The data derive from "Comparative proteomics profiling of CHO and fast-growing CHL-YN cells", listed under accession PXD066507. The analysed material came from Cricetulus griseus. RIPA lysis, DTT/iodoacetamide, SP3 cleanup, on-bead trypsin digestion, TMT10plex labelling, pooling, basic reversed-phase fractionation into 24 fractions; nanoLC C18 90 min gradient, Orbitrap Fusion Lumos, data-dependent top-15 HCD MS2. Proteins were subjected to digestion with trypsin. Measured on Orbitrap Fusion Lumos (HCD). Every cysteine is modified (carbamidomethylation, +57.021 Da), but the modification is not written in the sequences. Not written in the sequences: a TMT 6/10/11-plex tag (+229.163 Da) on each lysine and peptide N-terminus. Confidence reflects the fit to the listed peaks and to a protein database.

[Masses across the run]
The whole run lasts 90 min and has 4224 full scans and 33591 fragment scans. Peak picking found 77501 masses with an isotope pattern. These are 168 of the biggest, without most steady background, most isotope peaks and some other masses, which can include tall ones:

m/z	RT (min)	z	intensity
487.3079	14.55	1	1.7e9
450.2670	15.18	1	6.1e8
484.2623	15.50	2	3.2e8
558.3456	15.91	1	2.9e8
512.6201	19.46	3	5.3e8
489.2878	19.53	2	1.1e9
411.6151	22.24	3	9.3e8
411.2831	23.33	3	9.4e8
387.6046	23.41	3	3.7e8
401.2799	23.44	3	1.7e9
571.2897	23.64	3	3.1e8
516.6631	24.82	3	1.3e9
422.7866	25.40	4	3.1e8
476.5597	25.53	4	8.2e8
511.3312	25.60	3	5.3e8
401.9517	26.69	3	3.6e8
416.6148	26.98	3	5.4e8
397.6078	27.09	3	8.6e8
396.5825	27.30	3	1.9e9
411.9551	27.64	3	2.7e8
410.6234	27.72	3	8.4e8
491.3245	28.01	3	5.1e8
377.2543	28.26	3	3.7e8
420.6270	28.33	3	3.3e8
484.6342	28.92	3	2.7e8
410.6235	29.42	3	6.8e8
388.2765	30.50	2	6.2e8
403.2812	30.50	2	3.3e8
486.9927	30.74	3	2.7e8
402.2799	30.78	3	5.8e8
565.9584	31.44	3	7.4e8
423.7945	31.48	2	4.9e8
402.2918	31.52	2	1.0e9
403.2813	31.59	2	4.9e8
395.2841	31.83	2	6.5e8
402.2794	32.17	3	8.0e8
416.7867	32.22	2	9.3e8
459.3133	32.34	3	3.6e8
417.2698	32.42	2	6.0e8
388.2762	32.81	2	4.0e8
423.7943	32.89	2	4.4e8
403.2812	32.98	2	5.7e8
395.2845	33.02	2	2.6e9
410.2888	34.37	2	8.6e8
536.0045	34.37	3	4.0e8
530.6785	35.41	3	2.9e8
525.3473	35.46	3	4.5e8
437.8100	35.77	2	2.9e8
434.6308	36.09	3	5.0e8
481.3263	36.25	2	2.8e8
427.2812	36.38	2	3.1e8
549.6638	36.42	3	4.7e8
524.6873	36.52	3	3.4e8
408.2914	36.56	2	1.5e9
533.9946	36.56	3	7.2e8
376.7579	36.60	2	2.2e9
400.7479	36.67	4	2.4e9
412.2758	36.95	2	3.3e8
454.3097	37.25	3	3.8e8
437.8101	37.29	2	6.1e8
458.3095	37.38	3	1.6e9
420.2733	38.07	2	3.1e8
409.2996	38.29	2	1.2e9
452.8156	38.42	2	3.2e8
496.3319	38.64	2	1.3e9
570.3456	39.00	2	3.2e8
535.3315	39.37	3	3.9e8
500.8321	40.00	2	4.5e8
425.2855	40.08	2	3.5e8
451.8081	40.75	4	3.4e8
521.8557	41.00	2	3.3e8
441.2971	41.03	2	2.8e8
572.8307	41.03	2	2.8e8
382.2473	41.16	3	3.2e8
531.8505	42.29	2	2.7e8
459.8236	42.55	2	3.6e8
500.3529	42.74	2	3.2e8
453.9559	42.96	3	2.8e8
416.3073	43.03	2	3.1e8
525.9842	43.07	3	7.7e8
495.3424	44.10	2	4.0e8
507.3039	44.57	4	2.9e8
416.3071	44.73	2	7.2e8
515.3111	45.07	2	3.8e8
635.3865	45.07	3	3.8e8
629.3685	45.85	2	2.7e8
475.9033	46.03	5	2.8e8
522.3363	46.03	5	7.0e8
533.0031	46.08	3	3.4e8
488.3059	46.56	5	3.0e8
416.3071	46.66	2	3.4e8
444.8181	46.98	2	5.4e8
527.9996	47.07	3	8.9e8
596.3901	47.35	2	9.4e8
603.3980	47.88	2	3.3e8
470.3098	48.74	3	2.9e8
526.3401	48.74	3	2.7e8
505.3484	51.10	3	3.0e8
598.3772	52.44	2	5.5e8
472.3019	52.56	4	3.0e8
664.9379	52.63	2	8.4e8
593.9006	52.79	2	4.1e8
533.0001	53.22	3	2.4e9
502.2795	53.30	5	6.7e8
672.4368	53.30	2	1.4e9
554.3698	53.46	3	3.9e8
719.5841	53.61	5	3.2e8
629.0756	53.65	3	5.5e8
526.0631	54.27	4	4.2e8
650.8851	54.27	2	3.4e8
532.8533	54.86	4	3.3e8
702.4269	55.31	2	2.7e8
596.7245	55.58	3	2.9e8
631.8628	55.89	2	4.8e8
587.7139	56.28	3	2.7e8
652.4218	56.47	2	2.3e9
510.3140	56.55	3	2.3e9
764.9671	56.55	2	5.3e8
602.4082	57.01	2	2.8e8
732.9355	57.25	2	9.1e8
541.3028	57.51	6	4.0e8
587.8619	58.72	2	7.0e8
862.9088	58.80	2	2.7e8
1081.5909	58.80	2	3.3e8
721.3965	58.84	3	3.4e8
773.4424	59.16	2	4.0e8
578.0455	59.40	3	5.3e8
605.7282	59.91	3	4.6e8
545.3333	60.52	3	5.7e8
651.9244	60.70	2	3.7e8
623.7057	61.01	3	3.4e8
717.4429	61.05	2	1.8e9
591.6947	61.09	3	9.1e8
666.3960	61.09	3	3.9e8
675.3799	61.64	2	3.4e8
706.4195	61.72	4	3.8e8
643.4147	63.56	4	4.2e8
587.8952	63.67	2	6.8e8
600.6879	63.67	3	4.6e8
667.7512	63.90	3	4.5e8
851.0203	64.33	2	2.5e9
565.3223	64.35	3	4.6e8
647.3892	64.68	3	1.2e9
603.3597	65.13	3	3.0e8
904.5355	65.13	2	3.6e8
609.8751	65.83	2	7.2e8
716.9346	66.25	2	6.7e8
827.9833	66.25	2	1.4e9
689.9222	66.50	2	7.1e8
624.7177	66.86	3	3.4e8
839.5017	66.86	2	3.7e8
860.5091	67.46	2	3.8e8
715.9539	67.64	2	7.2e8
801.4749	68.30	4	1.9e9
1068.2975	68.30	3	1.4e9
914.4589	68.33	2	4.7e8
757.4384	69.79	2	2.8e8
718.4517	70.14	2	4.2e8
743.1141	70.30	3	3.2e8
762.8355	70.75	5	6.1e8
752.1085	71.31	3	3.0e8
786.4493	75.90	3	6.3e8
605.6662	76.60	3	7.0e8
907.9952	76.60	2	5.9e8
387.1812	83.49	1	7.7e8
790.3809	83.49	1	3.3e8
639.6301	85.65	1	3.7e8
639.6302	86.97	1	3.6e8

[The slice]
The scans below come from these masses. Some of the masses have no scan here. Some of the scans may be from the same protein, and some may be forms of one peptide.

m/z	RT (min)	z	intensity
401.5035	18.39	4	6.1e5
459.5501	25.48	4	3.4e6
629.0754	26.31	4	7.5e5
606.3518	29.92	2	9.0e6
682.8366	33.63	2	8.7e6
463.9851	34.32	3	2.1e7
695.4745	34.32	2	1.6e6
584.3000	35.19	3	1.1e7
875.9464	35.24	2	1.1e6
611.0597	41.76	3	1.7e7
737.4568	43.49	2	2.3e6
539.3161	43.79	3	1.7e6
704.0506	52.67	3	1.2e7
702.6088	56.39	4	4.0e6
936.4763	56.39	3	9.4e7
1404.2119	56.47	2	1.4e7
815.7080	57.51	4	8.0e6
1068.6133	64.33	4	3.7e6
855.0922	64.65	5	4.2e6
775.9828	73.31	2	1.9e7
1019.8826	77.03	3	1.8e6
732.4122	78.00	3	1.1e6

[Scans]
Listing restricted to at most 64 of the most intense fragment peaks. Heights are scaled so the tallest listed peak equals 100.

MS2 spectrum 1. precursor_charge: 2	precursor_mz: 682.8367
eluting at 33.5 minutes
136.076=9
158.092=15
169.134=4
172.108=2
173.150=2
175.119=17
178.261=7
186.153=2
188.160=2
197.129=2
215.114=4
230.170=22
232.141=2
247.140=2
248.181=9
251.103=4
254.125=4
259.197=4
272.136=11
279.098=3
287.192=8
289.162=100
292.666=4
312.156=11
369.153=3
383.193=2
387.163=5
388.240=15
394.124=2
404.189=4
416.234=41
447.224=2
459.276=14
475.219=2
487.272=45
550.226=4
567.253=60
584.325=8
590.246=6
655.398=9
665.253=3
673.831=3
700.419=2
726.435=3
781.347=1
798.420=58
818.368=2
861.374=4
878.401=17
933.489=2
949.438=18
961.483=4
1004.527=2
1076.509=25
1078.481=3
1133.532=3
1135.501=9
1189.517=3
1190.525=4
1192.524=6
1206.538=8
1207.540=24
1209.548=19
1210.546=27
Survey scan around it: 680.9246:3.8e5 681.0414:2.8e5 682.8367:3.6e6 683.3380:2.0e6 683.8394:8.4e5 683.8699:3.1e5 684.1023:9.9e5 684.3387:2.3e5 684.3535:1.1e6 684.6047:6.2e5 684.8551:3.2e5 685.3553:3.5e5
Candidate: GEAPVDYDGGR
ID confidence: secure
Marked peaks: 136.076: immonium Y, 158.092: y1-NH3, 169.134: int PV-CO, 175.119: y1, 197.129: int PV, 215.114: y2-NH3, 230.170: whole tag, 232.141: y2, 251.103: int DY-CO, 259.197: a1, 272.136: y3-NH3, 279.098: int DY, 287.192: b1, 289.162: y3, 312.156: int PVD, 383.193: int APVD, 387.163: y4-NH3, 388.240: a2, 394.124: int DYD, 404.189: y4, 416.234: b2, 459.276: a3, 475.219: y9++, 487.272: b3, 550.226: y5-NH3, 567.253: y5, 584.325: b4, 590.246: int PVDYD, 665.253: y6-NH3, 673.831: precursor-H2O++, 781.347: y7, 798.420: b6, 861.374: y8-NH3, 878.401: y8, 933.489: a7, 949.438: y9, 961.483: b7, 1076.509: b8, 1078.481: y10, 1133.532: b9

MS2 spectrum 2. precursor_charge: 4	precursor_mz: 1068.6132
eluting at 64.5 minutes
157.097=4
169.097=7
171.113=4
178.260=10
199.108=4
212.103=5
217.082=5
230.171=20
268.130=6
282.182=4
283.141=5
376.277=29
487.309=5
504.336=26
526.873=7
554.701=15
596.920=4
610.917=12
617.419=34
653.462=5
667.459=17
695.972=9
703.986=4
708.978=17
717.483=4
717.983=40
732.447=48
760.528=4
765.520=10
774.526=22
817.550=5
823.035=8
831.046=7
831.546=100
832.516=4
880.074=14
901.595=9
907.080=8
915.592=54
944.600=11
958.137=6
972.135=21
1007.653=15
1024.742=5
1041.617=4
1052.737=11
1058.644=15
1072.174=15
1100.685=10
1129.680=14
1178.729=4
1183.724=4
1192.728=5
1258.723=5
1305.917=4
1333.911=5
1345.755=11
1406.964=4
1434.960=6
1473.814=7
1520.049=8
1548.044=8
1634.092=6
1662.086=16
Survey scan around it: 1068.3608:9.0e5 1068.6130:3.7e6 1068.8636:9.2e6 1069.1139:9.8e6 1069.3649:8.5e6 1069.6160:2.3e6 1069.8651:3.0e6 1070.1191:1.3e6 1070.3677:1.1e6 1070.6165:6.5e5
Candidate: RKPVLPALTINPAIAEGPSPTSEGASEANLVDLQK
ID confidence: secure
Marked peaks: 169.097: int PA, 171.113: int PT-CO, 199.108: int PT, 212.103: int NP, 217.082: int SE, 230.171: whole tag, 282.182: int LPA, 283.141: int NPA, 376.277: y1, 487.309: y2-NH3, 504.336: y2, 526.873: b5++, 554.701: b11+++, 610.917: b7++, 617.419: y3, 667.459: b8++, 708.978: b9-H2O++, 717.983: b9++, 732.447: y4, 765.520: b10-H2O++, 774.526: b10++, 823.035: b11-NH3++, 831.546: b11++, 880.074: b12++, 907.080: b13-NH3++, 915.592: b13++, 944.600: y6, 972.135: b14++, 1007.653: b15++, 1024.742: a5, 1041.617: y7-NH3, 1052.737: b5, 1058.644: y7, 1072.174: b16++, 1100.685: b17++, 1129.680: y8, 1183.724: b19-H2O++, 1192.728: b19++, 1258.723: y9, 1305.917: a8, 1333.911: b8, 1345.755: y10, 1406.964: a9, 1434.960: b9, 1473.814: y12, 1520.049: a10, 1548.044: b10, 1634.092: a11, 1662.086: b11

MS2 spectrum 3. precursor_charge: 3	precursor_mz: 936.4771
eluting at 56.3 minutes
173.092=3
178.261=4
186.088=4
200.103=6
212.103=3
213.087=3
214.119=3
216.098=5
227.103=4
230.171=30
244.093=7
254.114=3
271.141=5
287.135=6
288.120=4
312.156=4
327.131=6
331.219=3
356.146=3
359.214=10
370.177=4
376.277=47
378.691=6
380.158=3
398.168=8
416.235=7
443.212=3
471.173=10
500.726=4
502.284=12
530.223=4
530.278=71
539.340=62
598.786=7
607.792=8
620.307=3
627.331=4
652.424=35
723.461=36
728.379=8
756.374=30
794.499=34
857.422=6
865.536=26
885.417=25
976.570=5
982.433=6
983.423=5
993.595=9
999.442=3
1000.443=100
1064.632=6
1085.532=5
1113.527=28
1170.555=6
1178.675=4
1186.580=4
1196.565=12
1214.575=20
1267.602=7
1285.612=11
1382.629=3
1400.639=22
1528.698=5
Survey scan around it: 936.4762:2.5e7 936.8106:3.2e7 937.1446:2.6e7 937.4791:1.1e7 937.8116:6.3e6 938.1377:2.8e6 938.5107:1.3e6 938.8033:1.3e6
Candidate: EGNPEEDLTADQTNAQAAALYK
ID confidence: secure
Marked peaks: 173.092: int TA, 186.088: int NA, 200.103: int AQ, 212.103: int NP, 214.119: int AAA, 216.098: int TN, 227.103: int PE, 230.171: whole tag, 244.093: int DQ, 271.141: int AQA, 287.135: int TNA, 288.120: int TAD, 331.219: a1, 356.146: int PEE, 359.214: b1, 376.277: y1, 398.168: int GNPE, 416.235: b2, 471.173: int PEED, 502.284: a3, 530.278: b3, 539.340: y2, 627.331: b4, 652.424: y3, 723.461: y4, 728.379: a5, 756.374: b5, 794.499: y5, 857.422: a6, 865.536: y6, 885.417: b6, 976.570: y7-NH3, 982.433: b7-H2O, 983.423: b7-NH3, 993.595: y7, 1000.443: b7, 1064.632: y8, 1085.532: a8, 1113.527: b8, 1178.675: y9, 1186.580: a9, 1196.565: b9-H2O, 1214.575: b9, 1267.602: b10-H2O, 1285.612: b10, 1382.629: b11-H2O, 1400.639: b11, 1528.698: b12

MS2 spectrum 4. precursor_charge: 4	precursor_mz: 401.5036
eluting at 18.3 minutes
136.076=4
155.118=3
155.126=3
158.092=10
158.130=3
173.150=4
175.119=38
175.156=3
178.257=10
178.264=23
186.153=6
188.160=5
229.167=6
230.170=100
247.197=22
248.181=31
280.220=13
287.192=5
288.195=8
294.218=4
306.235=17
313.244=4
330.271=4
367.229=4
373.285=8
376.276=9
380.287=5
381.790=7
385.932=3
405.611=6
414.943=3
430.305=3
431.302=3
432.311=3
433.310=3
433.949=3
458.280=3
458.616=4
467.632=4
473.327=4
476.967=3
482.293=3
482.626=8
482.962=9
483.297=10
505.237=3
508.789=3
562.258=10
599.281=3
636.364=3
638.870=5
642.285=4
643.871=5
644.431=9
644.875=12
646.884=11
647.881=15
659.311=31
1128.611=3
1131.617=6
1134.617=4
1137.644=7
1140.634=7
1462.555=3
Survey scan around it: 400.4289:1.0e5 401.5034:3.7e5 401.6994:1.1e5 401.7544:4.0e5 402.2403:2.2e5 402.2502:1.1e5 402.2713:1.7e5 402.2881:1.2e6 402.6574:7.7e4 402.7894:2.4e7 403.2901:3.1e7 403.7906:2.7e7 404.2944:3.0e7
Candidate: KKPGGSGER
ID confidence: secure
Marked peaks: 158.092: y1-NH3, 175.119: y1, 230.170: whole tag, 294.218: b1++, 385.932: b5+++, 414.943: b6+++, 433.949: b7+++, 476.967: b8+++, 505.237: y5, 508.789: y8++, 562.258: y6, 642.285: y7-NH3, 659.311: y7

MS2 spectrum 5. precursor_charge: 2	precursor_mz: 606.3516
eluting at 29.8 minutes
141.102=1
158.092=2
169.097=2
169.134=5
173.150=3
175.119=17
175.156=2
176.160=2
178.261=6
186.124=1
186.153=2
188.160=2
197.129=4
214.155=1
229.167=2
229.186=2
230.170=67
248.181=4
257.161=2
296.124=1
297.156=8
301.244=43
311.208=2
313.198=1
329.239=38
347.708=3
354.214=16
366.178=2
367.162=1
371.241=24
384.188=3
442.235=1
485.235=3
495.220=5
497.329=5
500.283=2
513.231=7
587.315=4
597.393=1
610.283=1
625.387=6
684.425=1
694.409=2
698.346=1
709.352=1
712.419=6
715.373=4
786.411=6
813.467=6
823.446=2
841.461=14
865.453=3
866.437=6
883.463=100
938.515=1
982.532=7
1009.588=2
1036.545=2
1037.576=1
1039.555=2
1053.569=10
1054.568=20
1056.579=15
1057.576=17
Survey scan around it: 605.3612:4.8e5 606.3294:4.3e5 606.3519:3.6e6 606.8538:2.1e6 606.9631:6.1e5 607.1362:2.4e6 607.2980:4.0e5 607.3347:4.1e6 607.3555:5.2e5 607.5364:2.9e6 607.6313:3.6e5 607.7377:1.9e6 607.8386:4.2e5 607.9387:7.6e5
Candidate: VPAQSEPVR
ID confidence: secure
Marked peaks: 141.102: int PA-CO, 158.092: y1-NH3, 169.097: int PA, 169.134: int PV-CO, 175.119: y1, 197.129: int PV, 230.170: whole tag, 257.161: y2-NH3, 297.156: int PAQ, 301.244: a1, 329.239: b1, 354.214: y3-NH3, 371.241: y3, 384.188: int PAQS, 442.235: y8++, 497.329: b3, 500.283: y4, 513.231: int PAQSE, 587.315: y5, 597.393: a4, 610.283: int PAQSEP, 625.387: b4, 684.425: a5, 694.409: b5-H2O, 698.346: y6-NH3, 712.419: b5, 715.373: y6, 786.411: y7, 813.467: a6, 823.446: b6-H2O, 841.461: b6, 865.453: y8-H2O, 866.437: y8-NH3, 883.463: y8, 938.515: b7, 1009.588: a8, 1037.576: b8

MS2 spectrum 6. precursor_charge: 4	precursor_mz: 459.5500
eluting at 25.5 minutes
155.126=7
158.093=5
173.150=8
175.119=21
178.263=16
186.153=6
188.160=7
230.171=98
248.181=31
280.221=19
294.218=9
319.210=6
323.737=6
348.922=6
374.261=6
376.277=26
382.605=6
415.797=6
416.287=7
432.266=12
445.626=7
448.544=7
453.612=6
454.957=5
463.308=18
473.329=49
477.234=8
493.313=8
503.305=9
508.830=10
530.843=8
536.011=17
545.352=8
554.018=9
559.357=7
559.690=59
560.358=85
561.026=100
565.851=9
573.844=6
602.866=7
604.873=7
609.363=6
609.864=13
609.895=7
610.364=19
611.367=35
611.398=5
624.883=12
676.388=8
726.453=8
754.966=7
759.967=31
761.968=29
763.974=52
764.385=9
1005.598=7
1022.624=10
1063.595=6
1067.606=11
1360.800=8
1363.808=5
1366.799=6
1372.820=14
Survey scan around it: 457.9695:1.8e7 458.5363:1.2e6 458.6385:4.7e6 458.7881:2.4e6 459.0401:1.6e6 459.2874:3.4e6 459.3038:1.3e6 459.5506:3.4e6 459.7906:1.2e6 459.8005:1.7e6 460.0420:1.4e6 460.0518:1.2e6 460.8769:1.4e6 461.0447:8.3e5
Candidate: KSTTEKPK
ID confidence: probable
Marked peaks: 230.171: whole tag, 294.218: b1++, 376.277: y1, 415.797: y3++, 454.957: b6+++, 473.329: y2, 503.305: b5++, 530.843: y5++, 624.883: y7++, 1005.598: b5

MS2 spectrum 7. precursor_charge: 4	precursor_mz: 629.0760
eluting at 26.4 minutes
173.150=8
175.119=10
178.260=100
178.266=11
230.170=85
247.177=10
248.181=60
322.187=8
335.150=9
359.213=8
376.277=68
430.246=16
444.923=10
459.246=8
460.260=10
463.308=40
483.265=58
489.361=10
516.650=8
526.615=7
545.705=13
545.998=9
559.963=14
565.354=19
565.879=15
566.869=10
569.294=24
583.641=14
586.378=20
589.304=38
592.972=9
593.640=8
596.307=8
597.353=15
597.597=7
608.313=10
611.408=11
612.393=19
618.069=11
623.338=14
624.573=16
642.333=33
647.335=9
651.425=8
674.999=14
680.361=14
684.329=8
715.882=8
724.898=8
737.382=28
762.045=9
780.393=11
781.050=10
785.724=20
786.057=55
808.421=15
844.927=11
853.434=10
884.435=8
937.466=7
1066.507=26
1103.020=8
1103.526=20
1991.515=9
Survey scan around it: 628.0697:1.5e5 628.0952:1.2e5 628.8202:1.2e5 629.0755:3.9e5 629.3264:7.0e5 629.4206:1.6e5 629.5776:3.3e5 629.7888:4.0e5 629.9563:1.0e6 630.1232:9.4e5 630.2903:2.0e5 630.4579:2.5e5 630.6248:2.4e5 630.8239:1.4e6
Candidate: ETETRKEDEEAGGCSK
ID confidence: secure
Marked peaks: 230.170: whole tag, 359.213: b1, 376.277: y1, 444.923: b7+++, 460.260: b2, 463.308: y2, 483.265: b8+++, 569.294: b10+++, 589.304: b3, 592.972: b11+++, 623.338: y3, 624.573: precursor-H2O++++, 642.333: y13+++, 680.361: y4, 684.329: b14+++, 715.882: b8-NH3++, 737.382: y5, 808.421: y6, 844.927: b10-NH3++, 853.434: b10++, 937.466: y7, 1066.507: y8

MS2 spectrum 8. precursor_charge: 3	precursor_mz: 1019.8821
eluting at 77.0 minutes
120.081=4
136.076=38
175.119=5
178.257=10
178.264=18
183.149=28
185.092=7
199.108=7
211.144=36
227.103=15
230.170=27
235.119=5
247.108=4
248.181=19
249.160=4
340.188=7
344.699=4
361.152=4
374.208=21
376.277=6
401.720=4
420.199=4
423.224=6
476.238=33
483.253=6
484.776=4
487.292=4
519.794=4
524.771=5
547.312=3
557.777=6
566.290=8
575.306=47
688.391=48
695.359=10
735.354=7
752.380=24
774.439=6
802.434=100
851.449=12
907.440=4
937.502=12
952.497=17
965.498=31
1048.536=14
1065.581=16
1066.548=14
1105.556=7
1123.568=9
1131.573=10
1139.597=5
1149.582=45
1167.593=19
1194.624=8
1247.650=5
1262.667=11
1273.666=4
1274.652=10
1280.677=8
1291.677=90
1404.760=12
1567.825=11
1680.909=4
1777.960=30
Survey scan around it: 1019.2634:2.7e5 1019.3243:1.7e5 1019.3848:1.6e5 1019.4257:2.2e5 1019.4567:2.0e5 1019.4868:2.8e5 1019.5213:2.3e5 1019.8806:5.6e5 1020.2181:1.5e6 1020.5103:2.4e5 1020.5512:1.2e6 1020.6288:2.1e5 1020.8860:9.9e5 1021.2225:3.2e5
Candidate: MDVLNYTTIPIYLPEITVGPHQGTR
ID confidence: secure
Marked peaks: 136.076: immonium Y, 175.119: y1, 183.149: int IP-CO, 199.108: int PE-CO, 211.144: int IP, 227.103: int PE, 230.170: whole tag, 235.119: int PH, 340.188: int LPE, 374.208: int PIY, 420.199: int GPHQ, 476.238: b2, 487.292: int IPIY, 547.312: a3, 575.306: b3, 688.391: b4, 695.359: y6, 735.354: y7-NH3, 752.380: y7, 774.439: a5, 802.434: b5, 851.449: y8, 937.502: a6, 952.497: y9, 965.498: b6, 1048.536: b7-H2O, 1065.581: y10, 1066.548: b7, 1139.597: a8, 1149.582: b8-H2O, 1167.593: b8, 1194.624: y11, 1262.667: b9-H2O, 1273.666: y12-H2O, 1274.652: y12-NH3, 1280.677: b9, 1291.677: y12, 1404.760: y13, 1567.825: y14, 1680.909: y15, 1777.960: y16

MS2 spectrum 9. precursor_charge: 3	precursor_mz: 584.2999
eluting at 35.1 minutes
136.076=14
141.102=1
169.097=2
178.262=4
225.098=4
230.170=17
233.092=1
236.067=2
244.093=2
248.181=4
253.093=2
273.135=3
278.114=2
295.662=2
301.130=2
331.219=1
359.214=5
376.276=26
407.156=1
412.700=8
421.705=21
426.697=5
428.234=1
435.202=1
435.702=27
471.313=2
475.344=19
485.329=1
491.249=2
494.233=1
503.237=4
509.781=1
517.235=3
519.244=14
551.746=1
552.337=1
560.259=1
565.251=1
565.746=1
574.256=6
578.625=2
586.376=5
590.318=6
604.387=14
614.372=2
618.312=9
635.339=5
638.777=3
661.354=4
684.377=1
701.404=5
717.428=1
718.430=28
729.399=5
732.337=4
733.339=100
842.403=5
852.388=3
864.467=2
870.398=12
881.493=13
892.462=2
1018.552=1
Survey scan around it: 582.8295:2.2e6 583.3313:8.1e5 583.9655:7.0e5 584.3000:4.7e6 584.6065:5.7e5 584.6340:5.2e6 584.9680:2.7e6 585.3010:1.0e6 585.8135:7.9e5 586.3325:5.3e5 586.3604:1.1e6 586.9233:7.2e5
Candidate: ECVDHYNEVK
ID confidence: secure
Marked peaks: 136.076: immonium Y, 225.098: int DH-CO, 230.170: whole tag, 244.093: int NE, 253.093: int DH, 273.135: int HY-CO, 278.114: int YN, 301.130: int HY, 331.219: a1, 359.214: b1, 376.276: y1, 407.156: int YNE, 426.697: b5-H2O++, 435.702: b5++, 475.344: y2, 491.249: a2, 509.781: y6++, 517.235: b6++, 519.244: b2, 565.251: b7-H2O++, 565.746: b7-NH3++, 574.256: b7++, 578.625: precursor-NH3+++, 586.376: y3-H2O, 590.318: a3, 604.387: y3, 618.312: b3, 638.777: b8++, 701.404: y4-NH3, 718.430: y4, 733.339: b4, 842.403: a5, 852.388: b5-H2O, 864.467: y5-NH3, 870.398: b5, 881.493: y5, 1018.552: y6

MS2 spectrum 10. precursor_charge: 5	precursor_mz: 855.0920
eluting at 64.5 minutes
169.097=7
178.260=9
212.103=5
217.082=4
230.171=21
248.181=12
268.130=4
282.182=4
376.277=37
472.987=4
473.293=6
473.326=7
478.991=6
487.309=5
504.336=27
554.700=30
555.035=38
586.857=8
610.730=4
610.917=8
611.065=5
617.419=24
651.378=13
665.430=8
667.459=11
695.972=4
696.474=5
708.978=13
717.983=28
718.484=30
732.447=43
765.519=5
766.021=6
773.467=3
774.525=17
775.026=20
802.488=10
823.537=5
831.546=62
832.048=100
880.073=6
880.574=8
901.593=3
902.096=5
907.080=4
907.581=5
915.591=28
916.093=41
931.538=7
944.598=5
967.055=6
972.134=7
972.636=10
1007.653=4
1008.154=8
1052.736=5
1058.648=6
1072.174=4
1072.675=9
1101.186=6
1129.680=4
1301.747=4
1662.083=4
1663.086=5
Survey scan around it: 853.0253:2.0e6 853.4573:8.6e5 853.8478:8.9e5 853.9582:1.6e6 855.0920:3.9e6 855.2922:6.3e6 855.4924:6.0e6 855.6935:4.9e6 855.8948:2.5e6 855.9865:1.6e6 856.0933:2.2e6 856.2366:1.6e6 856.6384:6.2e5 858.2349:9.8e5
Same neutral mass as scan 2, in a different charge state and at about the same time. Recurring here: scan 2's b16++, y1, y2, y3, y4, y6, y7 and y8.
Candidate: RKPVLPALTINPAIAEGPSPTSEGASEANLVDLQK
ID confidence: secure
Marked peaks: 169.097: int PA, 212.103: int NP, 217.082: int SE, 230.171: whole tag, 282.182: int LPA, 376.277: y1, 478.991: b9+++, 487.309: y2-NH3, 504.336: y2, 554.700: b11+++, 555.035: b11+++ isotope, 610.730: b13+++, 610.917: b7++, 611.065: b13+++ isotope, 617.419: y3, 667.459: b8++, 708.978: b9-H2O++, 717.983: b9++, 718.484: b9++ isotope, 732.447: y4, 765.519: b10-H2O++, 766.021: b10-H2O++ isotope, 774.525: b10++, 775.026: b10++ isotope, 831.546: b11++, 832.048: b11++ isotope, 880.073: b12++, 880.574: b12++ isotope, 907.080: b13-NH3++, 907.581: b13-NH3++ isotope, 915.591: b13++, 916.093: b13++ isotope, 944.598: y6, 972.134: b14++, 972.636: b14++ isotope, 1007.653: b15++, 1008.154: b15++ isotope, 1052.736: b5, 1058.648: y7, 1072.174: b16++, 1072.675: b16++ isotope, 1129.680: y8, 1662.083: b11, 1663.086: b11 isotope

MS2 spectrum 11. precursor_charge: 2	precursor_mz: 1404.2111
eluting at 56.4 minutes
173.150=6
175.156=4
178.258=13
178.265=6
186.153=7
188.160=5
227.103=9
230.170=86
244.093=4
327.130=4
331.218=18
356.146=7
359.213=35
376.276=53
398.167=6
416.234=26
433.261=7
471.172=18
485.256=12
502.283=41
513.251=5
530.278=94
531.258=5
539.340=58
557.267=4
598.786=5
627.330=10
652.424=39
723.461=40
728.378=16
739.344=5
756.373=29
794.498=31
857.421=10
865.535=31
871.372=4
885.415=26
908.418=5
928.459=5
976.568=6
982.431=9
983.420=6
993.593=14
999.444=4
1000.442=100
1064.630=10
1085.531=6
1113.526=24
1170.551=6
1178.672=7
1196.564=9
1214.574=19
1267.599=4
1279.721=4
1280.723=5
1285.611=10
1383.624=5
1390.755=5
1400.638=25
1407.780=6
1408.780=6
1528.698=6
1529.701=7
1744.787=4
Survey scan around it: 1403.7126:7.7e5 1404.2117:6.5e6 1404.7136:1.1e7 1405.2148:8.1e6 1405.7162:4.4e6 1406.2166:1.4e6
The same neutral mass as scan 3, at another charge and at about the same time. Shared peaks include scan 3's y2, y3, y4, y5, y6, y7, y8 and y9.
Candidate: EGNPEEDLTADQTNAQAAALYK
ID confidence: secure
Marked peaks: 227.103: int PE, 230.170: whole tag, 244.093: int DQ, 331.218: a1, 356.146: int PEE, 359.213: b1, 376.276: y1, 398.167: int GNPE, 416.234: b2, 471.172: int PEED, 502.283: a3, 513.251: b3-NH3, 530.278: b3, 539.340: y2, 627.330: b4, 652.424: y3, 723.461: y4, 728.378: a5, 739.344: b5-NH3, 756.373: b5, 794.498: y5, 857.421: a6, 865.535: y6, 885.415: b6, 976.568: y7-NH3, 982.431: b7-H2O, 983.420: b7-NH3, 993.593: y7, 1000.442: b7, 1064.630: y8, 1085.531: a8, 1113.526: b8, 1178.672: y9, 1196.564: b9-H2O, 1214.574: b9, 1267.599: b10-H2O, 1279.721: y10, 1280.723: y10 isotope, 1285.611: b10, 1383.624: b11-NH3, 1390.755: y11-NH3, 1400.638: b11, 1407.780: y11, 1408.780: y11 isotope, 1528.698: b12, 1529.701: b12 isotope

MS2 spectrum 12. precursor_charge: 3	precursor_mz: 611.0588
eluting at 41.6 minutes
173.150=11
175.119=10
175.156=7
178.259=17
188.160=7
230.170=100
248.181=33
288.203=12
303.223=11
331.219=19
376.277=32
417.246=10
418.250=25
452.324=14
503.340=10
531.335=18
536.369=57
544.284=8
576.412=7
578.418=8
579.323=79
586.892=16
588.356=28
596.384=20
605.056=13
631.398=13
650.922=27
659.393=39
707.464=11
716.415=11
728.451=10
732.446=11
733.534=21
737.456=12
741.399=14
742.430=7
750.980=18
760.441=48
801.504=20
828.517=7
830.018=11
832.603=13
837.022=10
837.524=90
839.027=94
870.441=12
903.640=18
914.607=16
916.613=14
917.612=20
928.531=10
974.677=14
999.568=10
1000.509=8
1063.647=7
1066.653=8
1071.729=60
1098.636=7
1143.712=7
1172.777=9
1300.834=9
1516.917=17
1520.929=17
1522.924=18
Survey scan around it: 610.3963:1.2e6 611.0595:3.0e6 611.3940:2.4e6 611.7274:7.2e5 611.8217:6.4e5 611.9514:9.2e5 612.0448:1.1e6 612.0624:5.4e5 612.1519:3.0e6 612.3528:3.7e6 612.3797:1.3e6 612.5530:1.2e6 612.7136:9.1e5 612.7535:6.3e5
Candidate: TSLGATPAAVKK
ID confidence: secure
Marked peaks: 230.170: whole tag, 303.223: a1, 331.219: b1, 376.277: y1, 418.250: b2, 452.324: y4++, 503.340: a3, 531.335: b3, 536.369: y6++, 586.892: y7++, 588.356: b4, 605.056: precursor-H2O+++, 631.398: a5, 650.922: y9++, 659.393: b5, 707.464: y10++, 728.451: b11++, 732.446: a6, 733.534: y2, 742.430: b6-H2O, 750.980: y11++, 760.441: b6, 832.603: y3, 903.640: y4, 928.531: b8, 974.677: y5, 999.568: b9, 1071.729: y6, 1098.636: b10, 1172.777: y7, 1300.834: y9

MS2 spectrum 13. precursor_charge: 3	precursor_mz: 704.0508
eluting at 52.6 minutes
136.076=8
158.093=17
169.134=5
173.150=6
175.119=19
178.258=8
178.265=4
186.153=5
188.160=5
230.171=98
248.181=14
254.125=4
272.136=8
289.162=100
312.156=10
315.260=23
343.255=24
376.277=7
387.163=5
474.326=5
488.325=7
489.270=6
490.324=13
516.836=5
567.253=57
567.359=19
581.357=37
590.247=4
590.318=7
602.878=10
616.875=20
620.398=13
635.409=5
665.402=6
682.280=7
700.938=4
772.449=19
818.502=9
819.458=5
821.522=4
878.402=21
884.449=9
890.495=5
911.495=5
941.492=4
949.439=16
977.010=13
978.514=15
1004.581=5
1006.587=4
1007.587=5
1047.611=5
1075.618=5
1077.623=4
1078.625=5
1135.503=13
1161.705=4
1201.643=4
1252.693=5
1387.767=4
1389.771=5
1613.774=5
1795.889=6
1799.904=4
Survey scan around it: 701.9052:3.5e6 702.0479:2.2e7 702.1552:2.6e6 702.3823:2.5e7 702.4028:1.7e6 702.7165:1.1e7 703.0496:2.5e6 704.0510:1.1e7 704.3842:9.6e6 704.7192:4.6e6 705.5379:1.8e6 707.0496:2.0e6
Relative to scan 1, this peptide measures about 745.47 Da heavier. The peaks in common include scan 1's y1, y3, y5, y8 and y9. Moved by the same mass: that scan's b2 to 1161.705 (b6 here).
Candidate: IFQKGEAPVDYDGGR
ID confidence: secure
Marked peaks: 136.076: immonium Y, 158.093: y1-NH3, 175.119: y1, 230.171: whole tag, 272.136: y3-NH3, 289.162: y3, 312.156: int PVD, 315.260: a1, 343.255: b1, 387.163: y4-NH3, 488.325: b4++, 490.324: b2, 516.836: b5++, 567.253: y5, 581.357: b6++, 590.247: int PVDYD, 616.875: b7++, 665.402: b8++, 682.280: y6, 772.449: b10++, 878.402: y8, 884.449: y14++, 911.495: b12++, 949.439: y9, 1135.503: y11, 1161.705: b6

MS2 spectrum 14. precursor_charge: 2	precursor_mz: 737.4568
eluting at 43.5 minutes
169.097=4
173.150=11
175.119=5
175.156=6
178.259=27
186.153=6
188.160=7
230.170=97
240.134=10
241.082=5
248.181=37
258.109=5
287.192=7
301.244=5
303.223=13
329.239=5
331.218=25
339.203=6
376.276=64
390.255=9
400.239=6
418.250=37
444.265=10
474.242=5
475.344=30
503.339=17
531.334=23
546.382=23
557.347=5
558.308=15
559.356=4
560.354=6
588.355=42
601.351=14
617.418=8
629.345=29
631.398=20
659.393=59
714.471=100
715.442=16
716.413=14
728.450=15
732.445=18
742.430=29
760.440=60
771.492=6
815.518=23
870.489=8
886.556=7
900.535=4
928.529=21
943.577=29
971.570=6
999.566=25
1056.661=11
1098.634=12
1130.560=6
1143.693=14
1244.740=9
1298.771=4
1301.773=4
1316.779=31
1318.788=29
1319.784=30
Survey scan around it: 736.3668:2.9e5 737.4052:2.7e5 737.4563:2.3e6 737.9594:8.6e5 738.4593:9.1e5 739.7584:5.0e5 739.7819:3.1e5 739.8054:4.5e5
Against scan 12, the neutral mass is about 357.26 Da lighter. Recurring here: scan 12's b3, b4, b5, b6, b8, b9, b10 and y1. Moved by the same mass: scan 12's y3 to 475.344 (y2 here), y4 to 546.382 (y3 here), y5 to 617.418 (y4 here), y6 to 714.471 (y5 here), y7 to 815.518 (y6 here).
Candidate: TSLGATPAAVK
ID confidence: secure
Marked peaks: 169.097: int PA, 230.170: whole tag, 240.134: int PAA, 303.223: a1, 331.218: b1, 339.203: int PAAV, 376.276: y1, 390.255: a2, 400.239: b2-H2O, 418.250: b2, 475.344: y2, 503.339: a3, 531.334: b3, 546.382: y3, 588.355: b4, 617.418: y4, 631.398: a5, 659.393: b5, 714.471: y5, 728.450: precursor-H2O++, 732.445: a6, 742.430: b6-H2O, 760.440: b6, 815.518: y6, 886.556: y7, 900.535: a8, 928.529: b8, 943.577: y8, 971.570: a9, 999.566: b9, 1056.661: y9, 1098.634: b10, 1143.693: y10

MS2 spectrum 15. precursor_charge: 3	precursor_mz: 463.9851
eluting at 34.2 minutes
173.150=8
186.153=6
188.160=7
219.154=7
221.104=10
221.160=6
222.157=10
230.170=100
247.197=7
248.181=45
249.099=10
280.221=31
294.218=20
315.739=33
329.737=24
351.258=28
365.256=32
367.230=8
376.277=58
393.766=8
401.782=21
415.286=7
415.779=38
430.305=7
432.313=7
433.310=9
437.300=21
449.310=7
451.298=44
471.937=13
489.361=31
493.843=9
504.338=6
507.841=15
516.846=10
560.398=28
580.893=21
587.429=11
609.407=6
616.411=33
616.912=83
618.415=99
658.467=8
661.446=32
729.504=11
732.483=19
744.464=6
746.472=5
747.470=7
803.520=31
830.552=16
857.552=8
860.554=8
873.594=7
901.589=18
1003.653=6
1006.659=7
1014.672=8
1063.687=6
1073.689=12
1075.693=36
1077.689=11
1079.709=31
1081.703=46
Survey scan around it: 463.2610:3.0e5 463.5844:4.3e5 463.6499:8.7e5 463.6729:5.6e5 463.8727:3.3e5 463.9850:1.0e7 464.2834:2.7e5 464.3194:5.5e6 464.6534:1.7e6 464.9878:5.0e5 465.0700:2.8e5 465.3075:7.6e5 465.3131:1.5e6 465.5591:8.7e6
Candidate: KAATALK
ID confidence: secure
Marked peaks: 230.170: whole tag, 294.218: b1++, 329.737: b2++, 365.256: b3++, 376.277: y1, 415.779: b4++, 451.298: b5++, 489.361: y2, 507.841: b6++, 560.398: y3, 587.429: b1, 658.467: b2, 661.446: y4, 729.504: b3, 732.483: y5, 803.520: y6, 830.552: b4, 873.594: a5, 901.589: b5, 1014.672: b6

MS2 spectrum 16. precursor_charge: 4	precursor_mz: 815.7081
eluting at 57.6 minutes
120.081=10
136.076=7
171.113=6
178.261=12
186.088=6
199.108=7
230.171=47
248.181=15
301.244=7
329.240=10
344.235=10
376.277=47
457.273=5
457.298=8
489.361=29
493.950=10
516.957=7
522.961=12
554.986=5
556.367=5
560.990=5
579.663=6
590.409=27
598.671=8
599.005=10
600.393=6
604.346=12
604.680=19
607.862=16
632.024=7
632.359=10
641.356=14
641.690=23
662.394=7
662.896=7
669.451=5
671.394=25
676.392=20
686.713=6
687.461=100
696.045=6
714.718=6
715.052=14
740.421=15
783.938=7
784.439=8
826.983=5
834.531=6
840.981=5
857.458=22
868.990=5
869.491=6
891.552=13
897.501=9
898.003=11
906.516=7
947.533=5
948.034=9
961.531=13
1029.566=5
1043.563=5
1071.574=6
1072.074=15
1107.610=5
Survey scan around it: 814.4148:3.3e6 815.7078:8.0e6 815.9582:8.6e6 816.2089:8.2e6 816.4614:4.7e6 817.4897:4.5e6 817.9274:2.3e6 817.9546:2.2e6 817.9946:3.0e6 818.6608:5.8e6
Candidate: VGAVDADKHQSLGGQYGVQGFPTIK
ID confidence: secure
Marked peaks: 120.081: immonium F, 136.076: immonium Y, 171.113: int AV, 186.088: int GQ, 199.108: int PT, 230.171: whole tag, 301.244: a1, 329.240: b1, 344.235: y4++, 376.277: y1, 457.298: b3, 489.361: y2, 493.950: b10+++, 522.961: b11+++, 556.367: b4, 579.663: b13+++, 590.409: y3, 598.671: b14+++, 599.005: b14+++ isotope, 607.862: b8++, 641.356: b15+++, 641.690: b15+++ isotope, 669.451: y4-H2O, 671.394: b5, 676.392: b9++, 687.461: y4, 714.718: b17+++, 715.052: b17+++ isotope, 740.421: b10++, 783.938: b11++, 784.439: b11++ isotope, 834.531: y5, 857.458: b7, 868.990: b13++, 869.491: b13++ isotope, 891.552: y6, 897.501: b14++, 898.003: b14++ isotope, 961.531: b15++, 1071.574: b17++, 1072.074: b17++ isotope

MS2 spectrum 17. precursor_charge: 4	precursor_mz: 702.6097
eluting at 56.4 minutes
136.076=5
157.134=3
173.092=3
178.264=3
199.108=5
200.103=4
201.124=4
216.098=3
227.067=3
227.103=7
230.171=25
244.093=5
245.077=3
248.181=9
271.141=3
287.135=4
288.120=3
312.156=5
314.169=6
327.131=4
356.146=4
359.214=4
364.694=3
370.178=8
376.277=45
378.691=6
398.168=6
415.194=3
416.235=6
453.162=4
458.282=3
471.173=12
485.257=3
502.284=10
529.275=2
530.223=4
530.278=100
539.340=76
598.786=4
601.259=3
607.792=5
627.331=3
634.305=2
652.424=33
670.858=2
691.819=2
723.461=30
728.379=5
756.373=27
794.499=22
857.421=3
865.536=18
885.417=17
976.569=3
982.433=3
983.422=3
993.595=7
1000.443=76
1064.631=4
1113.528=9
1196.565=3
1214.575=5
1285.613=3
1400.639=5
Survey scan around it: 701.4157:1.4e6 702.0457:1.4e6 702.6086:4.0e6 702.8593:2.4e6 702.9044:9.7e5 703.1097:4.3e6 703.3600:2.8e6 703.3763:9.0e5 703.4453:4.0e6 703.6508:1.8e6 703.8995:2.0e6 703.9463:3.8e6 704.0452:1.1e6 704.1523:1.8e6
Same neutral mass as scan 3, at another charge and at about the same time. Shared peaks include scan 3's y1, y2, y3, y4, y5, y6, y7 and y8.
Candidate: EGNPEEDLTADQTNAQAAALYK
ID confidence: secure
Marked peaks: 136.076: immonium Y, 173.092: int TA, 199.108: int PE-CO, 200.103: int AQ, 216.098: int TN, 227.067: int ED-H2O, 227.103: int PE, 230.171: whole tag, 244.093: int DQ, 245.077: int ED, 271.141: int AQA, 287.135: int TNA, 288.120: int TAD, 356.146: int PEE, 359.214: b1, 376.277: y1, 398.168: int GNPE, 415.194: int QTNA, 416.235: b2, 471.173: int PEED, 502.284: a3, 530.278: b3, 539.340: y2, 627.331: b4, 652.424: y3, 723.461: y4, 728.379: a5, 756.373: b5, 794.499: y5, 857.421: a6, 865.536: y6, 885.417: b6, 976.569: y7-NH3, 982.433: b7-H2O, 983.422: b7-NH3, 993.595: y7, 1000.443: b7, 1064.631: y8, 1113.528: b8, 1196.565: b9-H2O, 1214.575: b9, 1285.613: b10, 1400.639: b11

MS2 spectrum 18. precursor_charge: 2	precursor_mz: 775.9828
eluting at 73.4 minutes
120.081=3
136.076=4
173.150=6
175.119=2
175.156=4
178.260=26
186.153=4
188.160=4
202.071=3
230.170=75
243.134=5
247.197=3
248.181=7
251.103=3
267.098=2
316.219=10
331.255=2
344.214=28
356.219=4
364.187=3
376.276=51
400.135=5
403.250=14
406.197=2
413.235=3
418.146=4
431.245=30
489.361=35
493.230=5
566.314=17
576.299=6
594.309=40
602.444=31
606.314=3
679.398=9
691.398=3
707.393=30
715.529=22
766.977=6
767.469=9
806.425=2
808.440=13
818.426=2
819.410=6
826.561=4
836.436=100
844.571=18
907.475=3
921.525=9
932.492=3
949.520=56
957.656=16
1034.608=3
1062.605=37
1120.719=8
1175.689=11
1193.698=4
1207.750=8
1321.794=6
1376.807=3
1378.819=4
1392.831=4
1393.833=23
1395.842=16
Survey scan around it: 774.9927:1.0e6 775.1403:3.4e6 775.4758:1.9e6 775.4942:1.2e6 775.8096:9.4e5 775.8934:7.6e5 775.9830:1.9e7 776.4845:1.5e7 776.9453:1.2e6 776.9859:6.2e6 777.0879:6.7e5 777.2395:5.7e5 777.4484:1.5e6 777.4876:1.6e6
Candidate: NSYLEILLK
ID confidence: secure
Marked peaks: 136.076: immonium Y, 230.170: whole tag, 243.134: int LE, 251.103: int SY, 316.219: a1, 344.214: b1, 356.219: int LEI, 364.187: int SYL, 376.276: y1, 403.250: a2, 406.197: int YLE, 413.235: b2-H2O, 431.245: b2, 489.361: y2, 493.230: int SYLE, 566.314: a3, 576.299: b3-H2O, 594.309: b3, 602.444: y3, 679.398: a4, 707.393: b4, 715.529: y4, 766.977: precursor-H2O++, 767.469: precursor-NH3++, 808.440: a5, 818.426: b5-H2O, 819.410: b5-NH3, 826.561: y5-H2O, 836.436: b5, 844.571: y5, 921.525: a6, 932.492: b6-NH3, 949.520: b6, 957.656: y6, 1034.608: a7, 1062.605: b7, 1120.719: y7, 1175.689: b8, 1207.750: y8

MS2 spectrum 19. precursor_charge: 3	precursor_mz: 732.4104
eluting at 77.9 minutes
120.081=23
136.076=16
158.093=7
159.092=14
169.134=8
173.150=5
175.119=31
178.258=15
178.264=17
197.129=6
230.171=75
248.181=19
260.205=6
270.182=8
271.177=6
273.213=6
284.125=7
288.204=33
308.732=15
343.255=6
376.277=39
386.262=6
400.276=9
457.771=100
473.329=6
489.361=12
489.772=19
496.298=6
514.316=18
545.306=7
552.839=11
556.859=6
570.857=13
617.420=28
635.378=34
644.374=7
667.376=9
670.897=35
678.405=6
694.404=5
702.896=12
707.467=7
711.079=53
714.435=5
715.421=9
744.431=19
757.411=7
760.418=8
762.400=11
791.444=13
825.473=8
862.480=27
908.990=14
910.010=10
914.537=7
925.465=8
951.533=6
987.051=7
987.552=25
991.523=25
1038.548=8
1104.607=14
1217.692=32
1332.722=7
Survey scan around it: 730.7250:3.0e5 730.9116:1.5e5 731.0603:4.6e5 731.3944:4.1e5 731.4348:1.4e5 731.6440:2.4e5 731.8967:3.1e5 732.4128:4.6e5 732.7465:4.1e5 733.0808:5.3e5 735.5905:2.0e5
Candidate: M[+15.9949]KEDIIEAFVQELR
ID confidence: secure
Marked peaks: 120.081: immonium F, 158.093: y1-NH3, 175.119: y1, 230.171: whole tag, 271.177: y2-NH3, 288.204: y2, 489.772: b4++, 545.306: y4, 644.374: y5, 667.376: b7++, 702.896: b8++, 711.079: precursor-CH4SO+++, 715.421: int KEDI, 791.444: y6, 862.480: y7, 910.010: y13++, 914.537: b4-CH4SO, 991.523: y8, 1104.607: y9, 1217.692: y10, 1332.722: y11

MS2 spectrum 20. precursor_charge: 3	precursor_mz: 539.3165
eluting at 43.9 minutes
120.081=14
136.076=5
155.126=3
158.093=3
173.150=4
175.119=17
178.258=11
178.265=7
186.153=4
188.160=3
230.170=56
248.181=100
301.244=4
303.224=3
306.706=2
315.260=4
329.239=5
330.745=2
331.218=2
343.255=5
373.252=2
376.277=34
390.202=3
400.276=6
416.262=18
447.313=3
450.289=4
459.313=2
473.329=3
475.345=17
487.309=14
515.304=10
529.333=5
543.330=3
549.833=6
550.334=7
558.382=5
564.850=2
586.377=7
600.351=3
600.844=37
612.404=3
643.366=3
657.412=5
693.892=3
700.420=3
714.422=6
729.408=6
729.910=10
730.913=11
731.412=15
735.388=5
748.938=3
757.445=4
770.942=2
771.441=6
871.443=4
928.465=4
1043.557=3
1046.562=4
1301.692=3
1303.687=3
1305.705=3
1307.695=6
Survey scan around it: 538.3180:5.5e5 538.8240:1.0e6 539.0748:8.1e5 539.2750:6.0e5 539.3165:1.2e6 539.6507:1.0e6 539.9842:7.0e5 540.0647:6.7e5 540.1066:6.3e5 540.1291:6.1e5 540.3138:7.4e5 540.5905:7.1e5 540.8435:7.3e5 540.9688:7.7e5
Candidate: TKGPGWDLQR
ID confidence: secure
Marked peaks: 158.093: y1-NH3, 175.119: y1, 230.170: whole tag, 303.224: a1, 331.218: b1, 373.252: b3++, 416.262: y3, 450.289: b5++, 543.330: b6++, 600.844: b7++, 643.366: y9++, 871.443: y7, 928.465: y8

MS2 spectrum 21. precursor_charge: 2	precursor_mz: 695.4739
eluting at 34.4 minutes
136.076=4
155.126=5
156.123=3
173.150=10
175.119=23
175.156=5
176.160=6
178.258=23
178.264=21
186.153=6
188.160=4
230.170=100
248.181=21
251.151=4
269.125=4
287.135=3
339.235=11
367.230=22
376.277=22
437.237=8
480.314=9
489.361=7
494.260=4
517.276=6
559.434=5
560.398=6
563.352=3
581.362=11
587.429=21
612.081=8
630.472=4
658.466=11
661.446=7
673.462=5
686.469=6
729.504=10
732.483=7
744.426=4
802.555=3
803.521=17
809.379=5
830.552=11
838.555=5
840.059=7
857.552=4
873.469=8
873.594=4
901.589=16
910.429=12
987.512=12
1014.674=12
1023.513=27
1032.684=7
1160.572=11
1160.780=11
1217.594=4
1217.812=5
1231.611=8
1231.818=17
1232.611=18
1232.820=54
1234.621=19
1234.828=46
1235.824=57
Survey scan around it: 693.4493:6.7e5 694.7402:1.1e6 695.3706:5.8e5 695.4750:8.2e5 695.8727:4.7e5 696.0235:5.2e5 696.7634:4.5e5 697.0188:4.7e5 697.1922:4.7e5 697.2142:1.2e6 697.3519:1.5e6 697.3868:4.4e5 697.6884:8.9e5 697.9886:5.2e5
Same neutral mass as scan 15, in a different charge state and at about the same time. Shared peaks include that scan's b5, b6, y1, y2, y3, y4, y5 and y6.
Candidate: KAATALK
ID confidence: secure
Marked peaks: 230.170: whole tag, 376.277: y1, 489.361: y2, 559.434: a1, 560.398: y3, 587.429: b1, 630.472: a2, 658.466: b2, 661.446: y4, 686.469: precursor-H2O++, 729.504: b3, 732.483: y5, 802.555: a4, 803.521: y6, 830.552: b4, 873.594: a5, 901.589: b5, 1014.674: b6

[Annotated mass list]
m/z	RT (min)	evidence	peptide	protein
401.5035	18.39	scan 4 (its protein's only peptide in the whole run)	KKPGGSGER	Rfx5 (rests on one peptide)
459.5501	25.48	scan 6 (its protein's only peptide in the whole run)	KSTTEKPK	DNA (cytosine-5-)-methyltransferase (A0A8C2MN27) (rests on one peptide)
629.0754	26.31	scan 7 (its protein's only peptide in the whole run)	ETETRKEDEEAGGCSK	Epg5 (rests on one peptide)
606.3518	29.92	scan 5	VPAQSEPVR	Vasp
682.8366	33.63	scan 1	GEAPVDYDGGR	Pdia6
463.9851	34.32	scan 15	KAATALK	Pdia6
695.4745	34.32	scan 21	KAATALK	Pdia6
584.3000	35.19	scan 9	ECVDHYNEVK	Ndufa10
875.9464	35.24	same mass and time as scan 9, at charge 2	ECVDHYNEVK	Ndufa10
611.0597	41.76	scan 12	TSLGATPAAVKK	Capg
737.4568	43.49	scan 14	TSLGATPAAVK	Capg
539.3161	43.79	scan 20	TKGPGWDLQR	Spliceosome associated factor 3, U4/U6 recycling protein (A0A9J7FYV1)
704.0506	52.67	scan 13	IFQKGEAPVDYDGGR	Pdia6
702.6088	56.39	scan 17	EGNPEEDLTADQTNAQAAALYK	Capg
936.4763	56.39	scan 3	EGNPEEDLTADQTNAQAAALYK	Capg
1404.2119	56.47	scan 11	EGNPEEDLTADQTNAQAAALYK	Capg
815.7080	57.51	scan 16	VGAVDADKHQSLGGQYGVQGFPTIK	Pdia6
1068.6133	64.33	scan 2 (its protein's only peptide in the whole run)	RKPVLPALTINPAIAEGPSPTSEGASEANLVDLQK	Map2k2 (rests on one peptide)
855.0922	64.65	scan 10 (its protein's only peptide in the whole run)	RKPVLPALTINPAIAEGPSPTSEGASEANLVDLQK	Map2k2 (rests on one peptide)
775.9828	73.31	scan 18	NSYLEILLK	Pdia6
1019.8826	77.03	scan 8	MDVLNYTTIPIYLPEITVGPHQGTR	Ndufa10
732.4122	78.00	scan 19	M[+15.9949]KEDIIEAFVQELR	Vasp

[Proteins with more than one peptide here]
- Scans 1, 13, 15, 16, 18 and 21: 5 peptides of Protein disulfide-isomerase A6 (Pdia6, A0A8C2MCQ6). These scans cover residues 72-78, 83-107, 247-261 and 319-327 of its 445 residues.
- Scans 3, 11, 12, 14 and 17: 3 peptides of Macrophage-capping protein (Capg, A0A8C2LBR7). These scans cover residues 128-139 and 233-254 of its 349 residues.
- Scans 5 and 19: 2 peptides of Vasodilator-stimulated phosphoprotein (Vasp, A0A9J7JY26). These scans cover residues 294-302 and 357-370 of its 375 residues.
- Scans 8 and 9: 2 peptides of NADH dehydrogenase [ubiquinone] 1 alpha subcomplex subunit 10, mitochondrial (Ndufa10, A0A9J7FAQ6). These scans cover residues 182-191 and 302-326 of its 388 residues.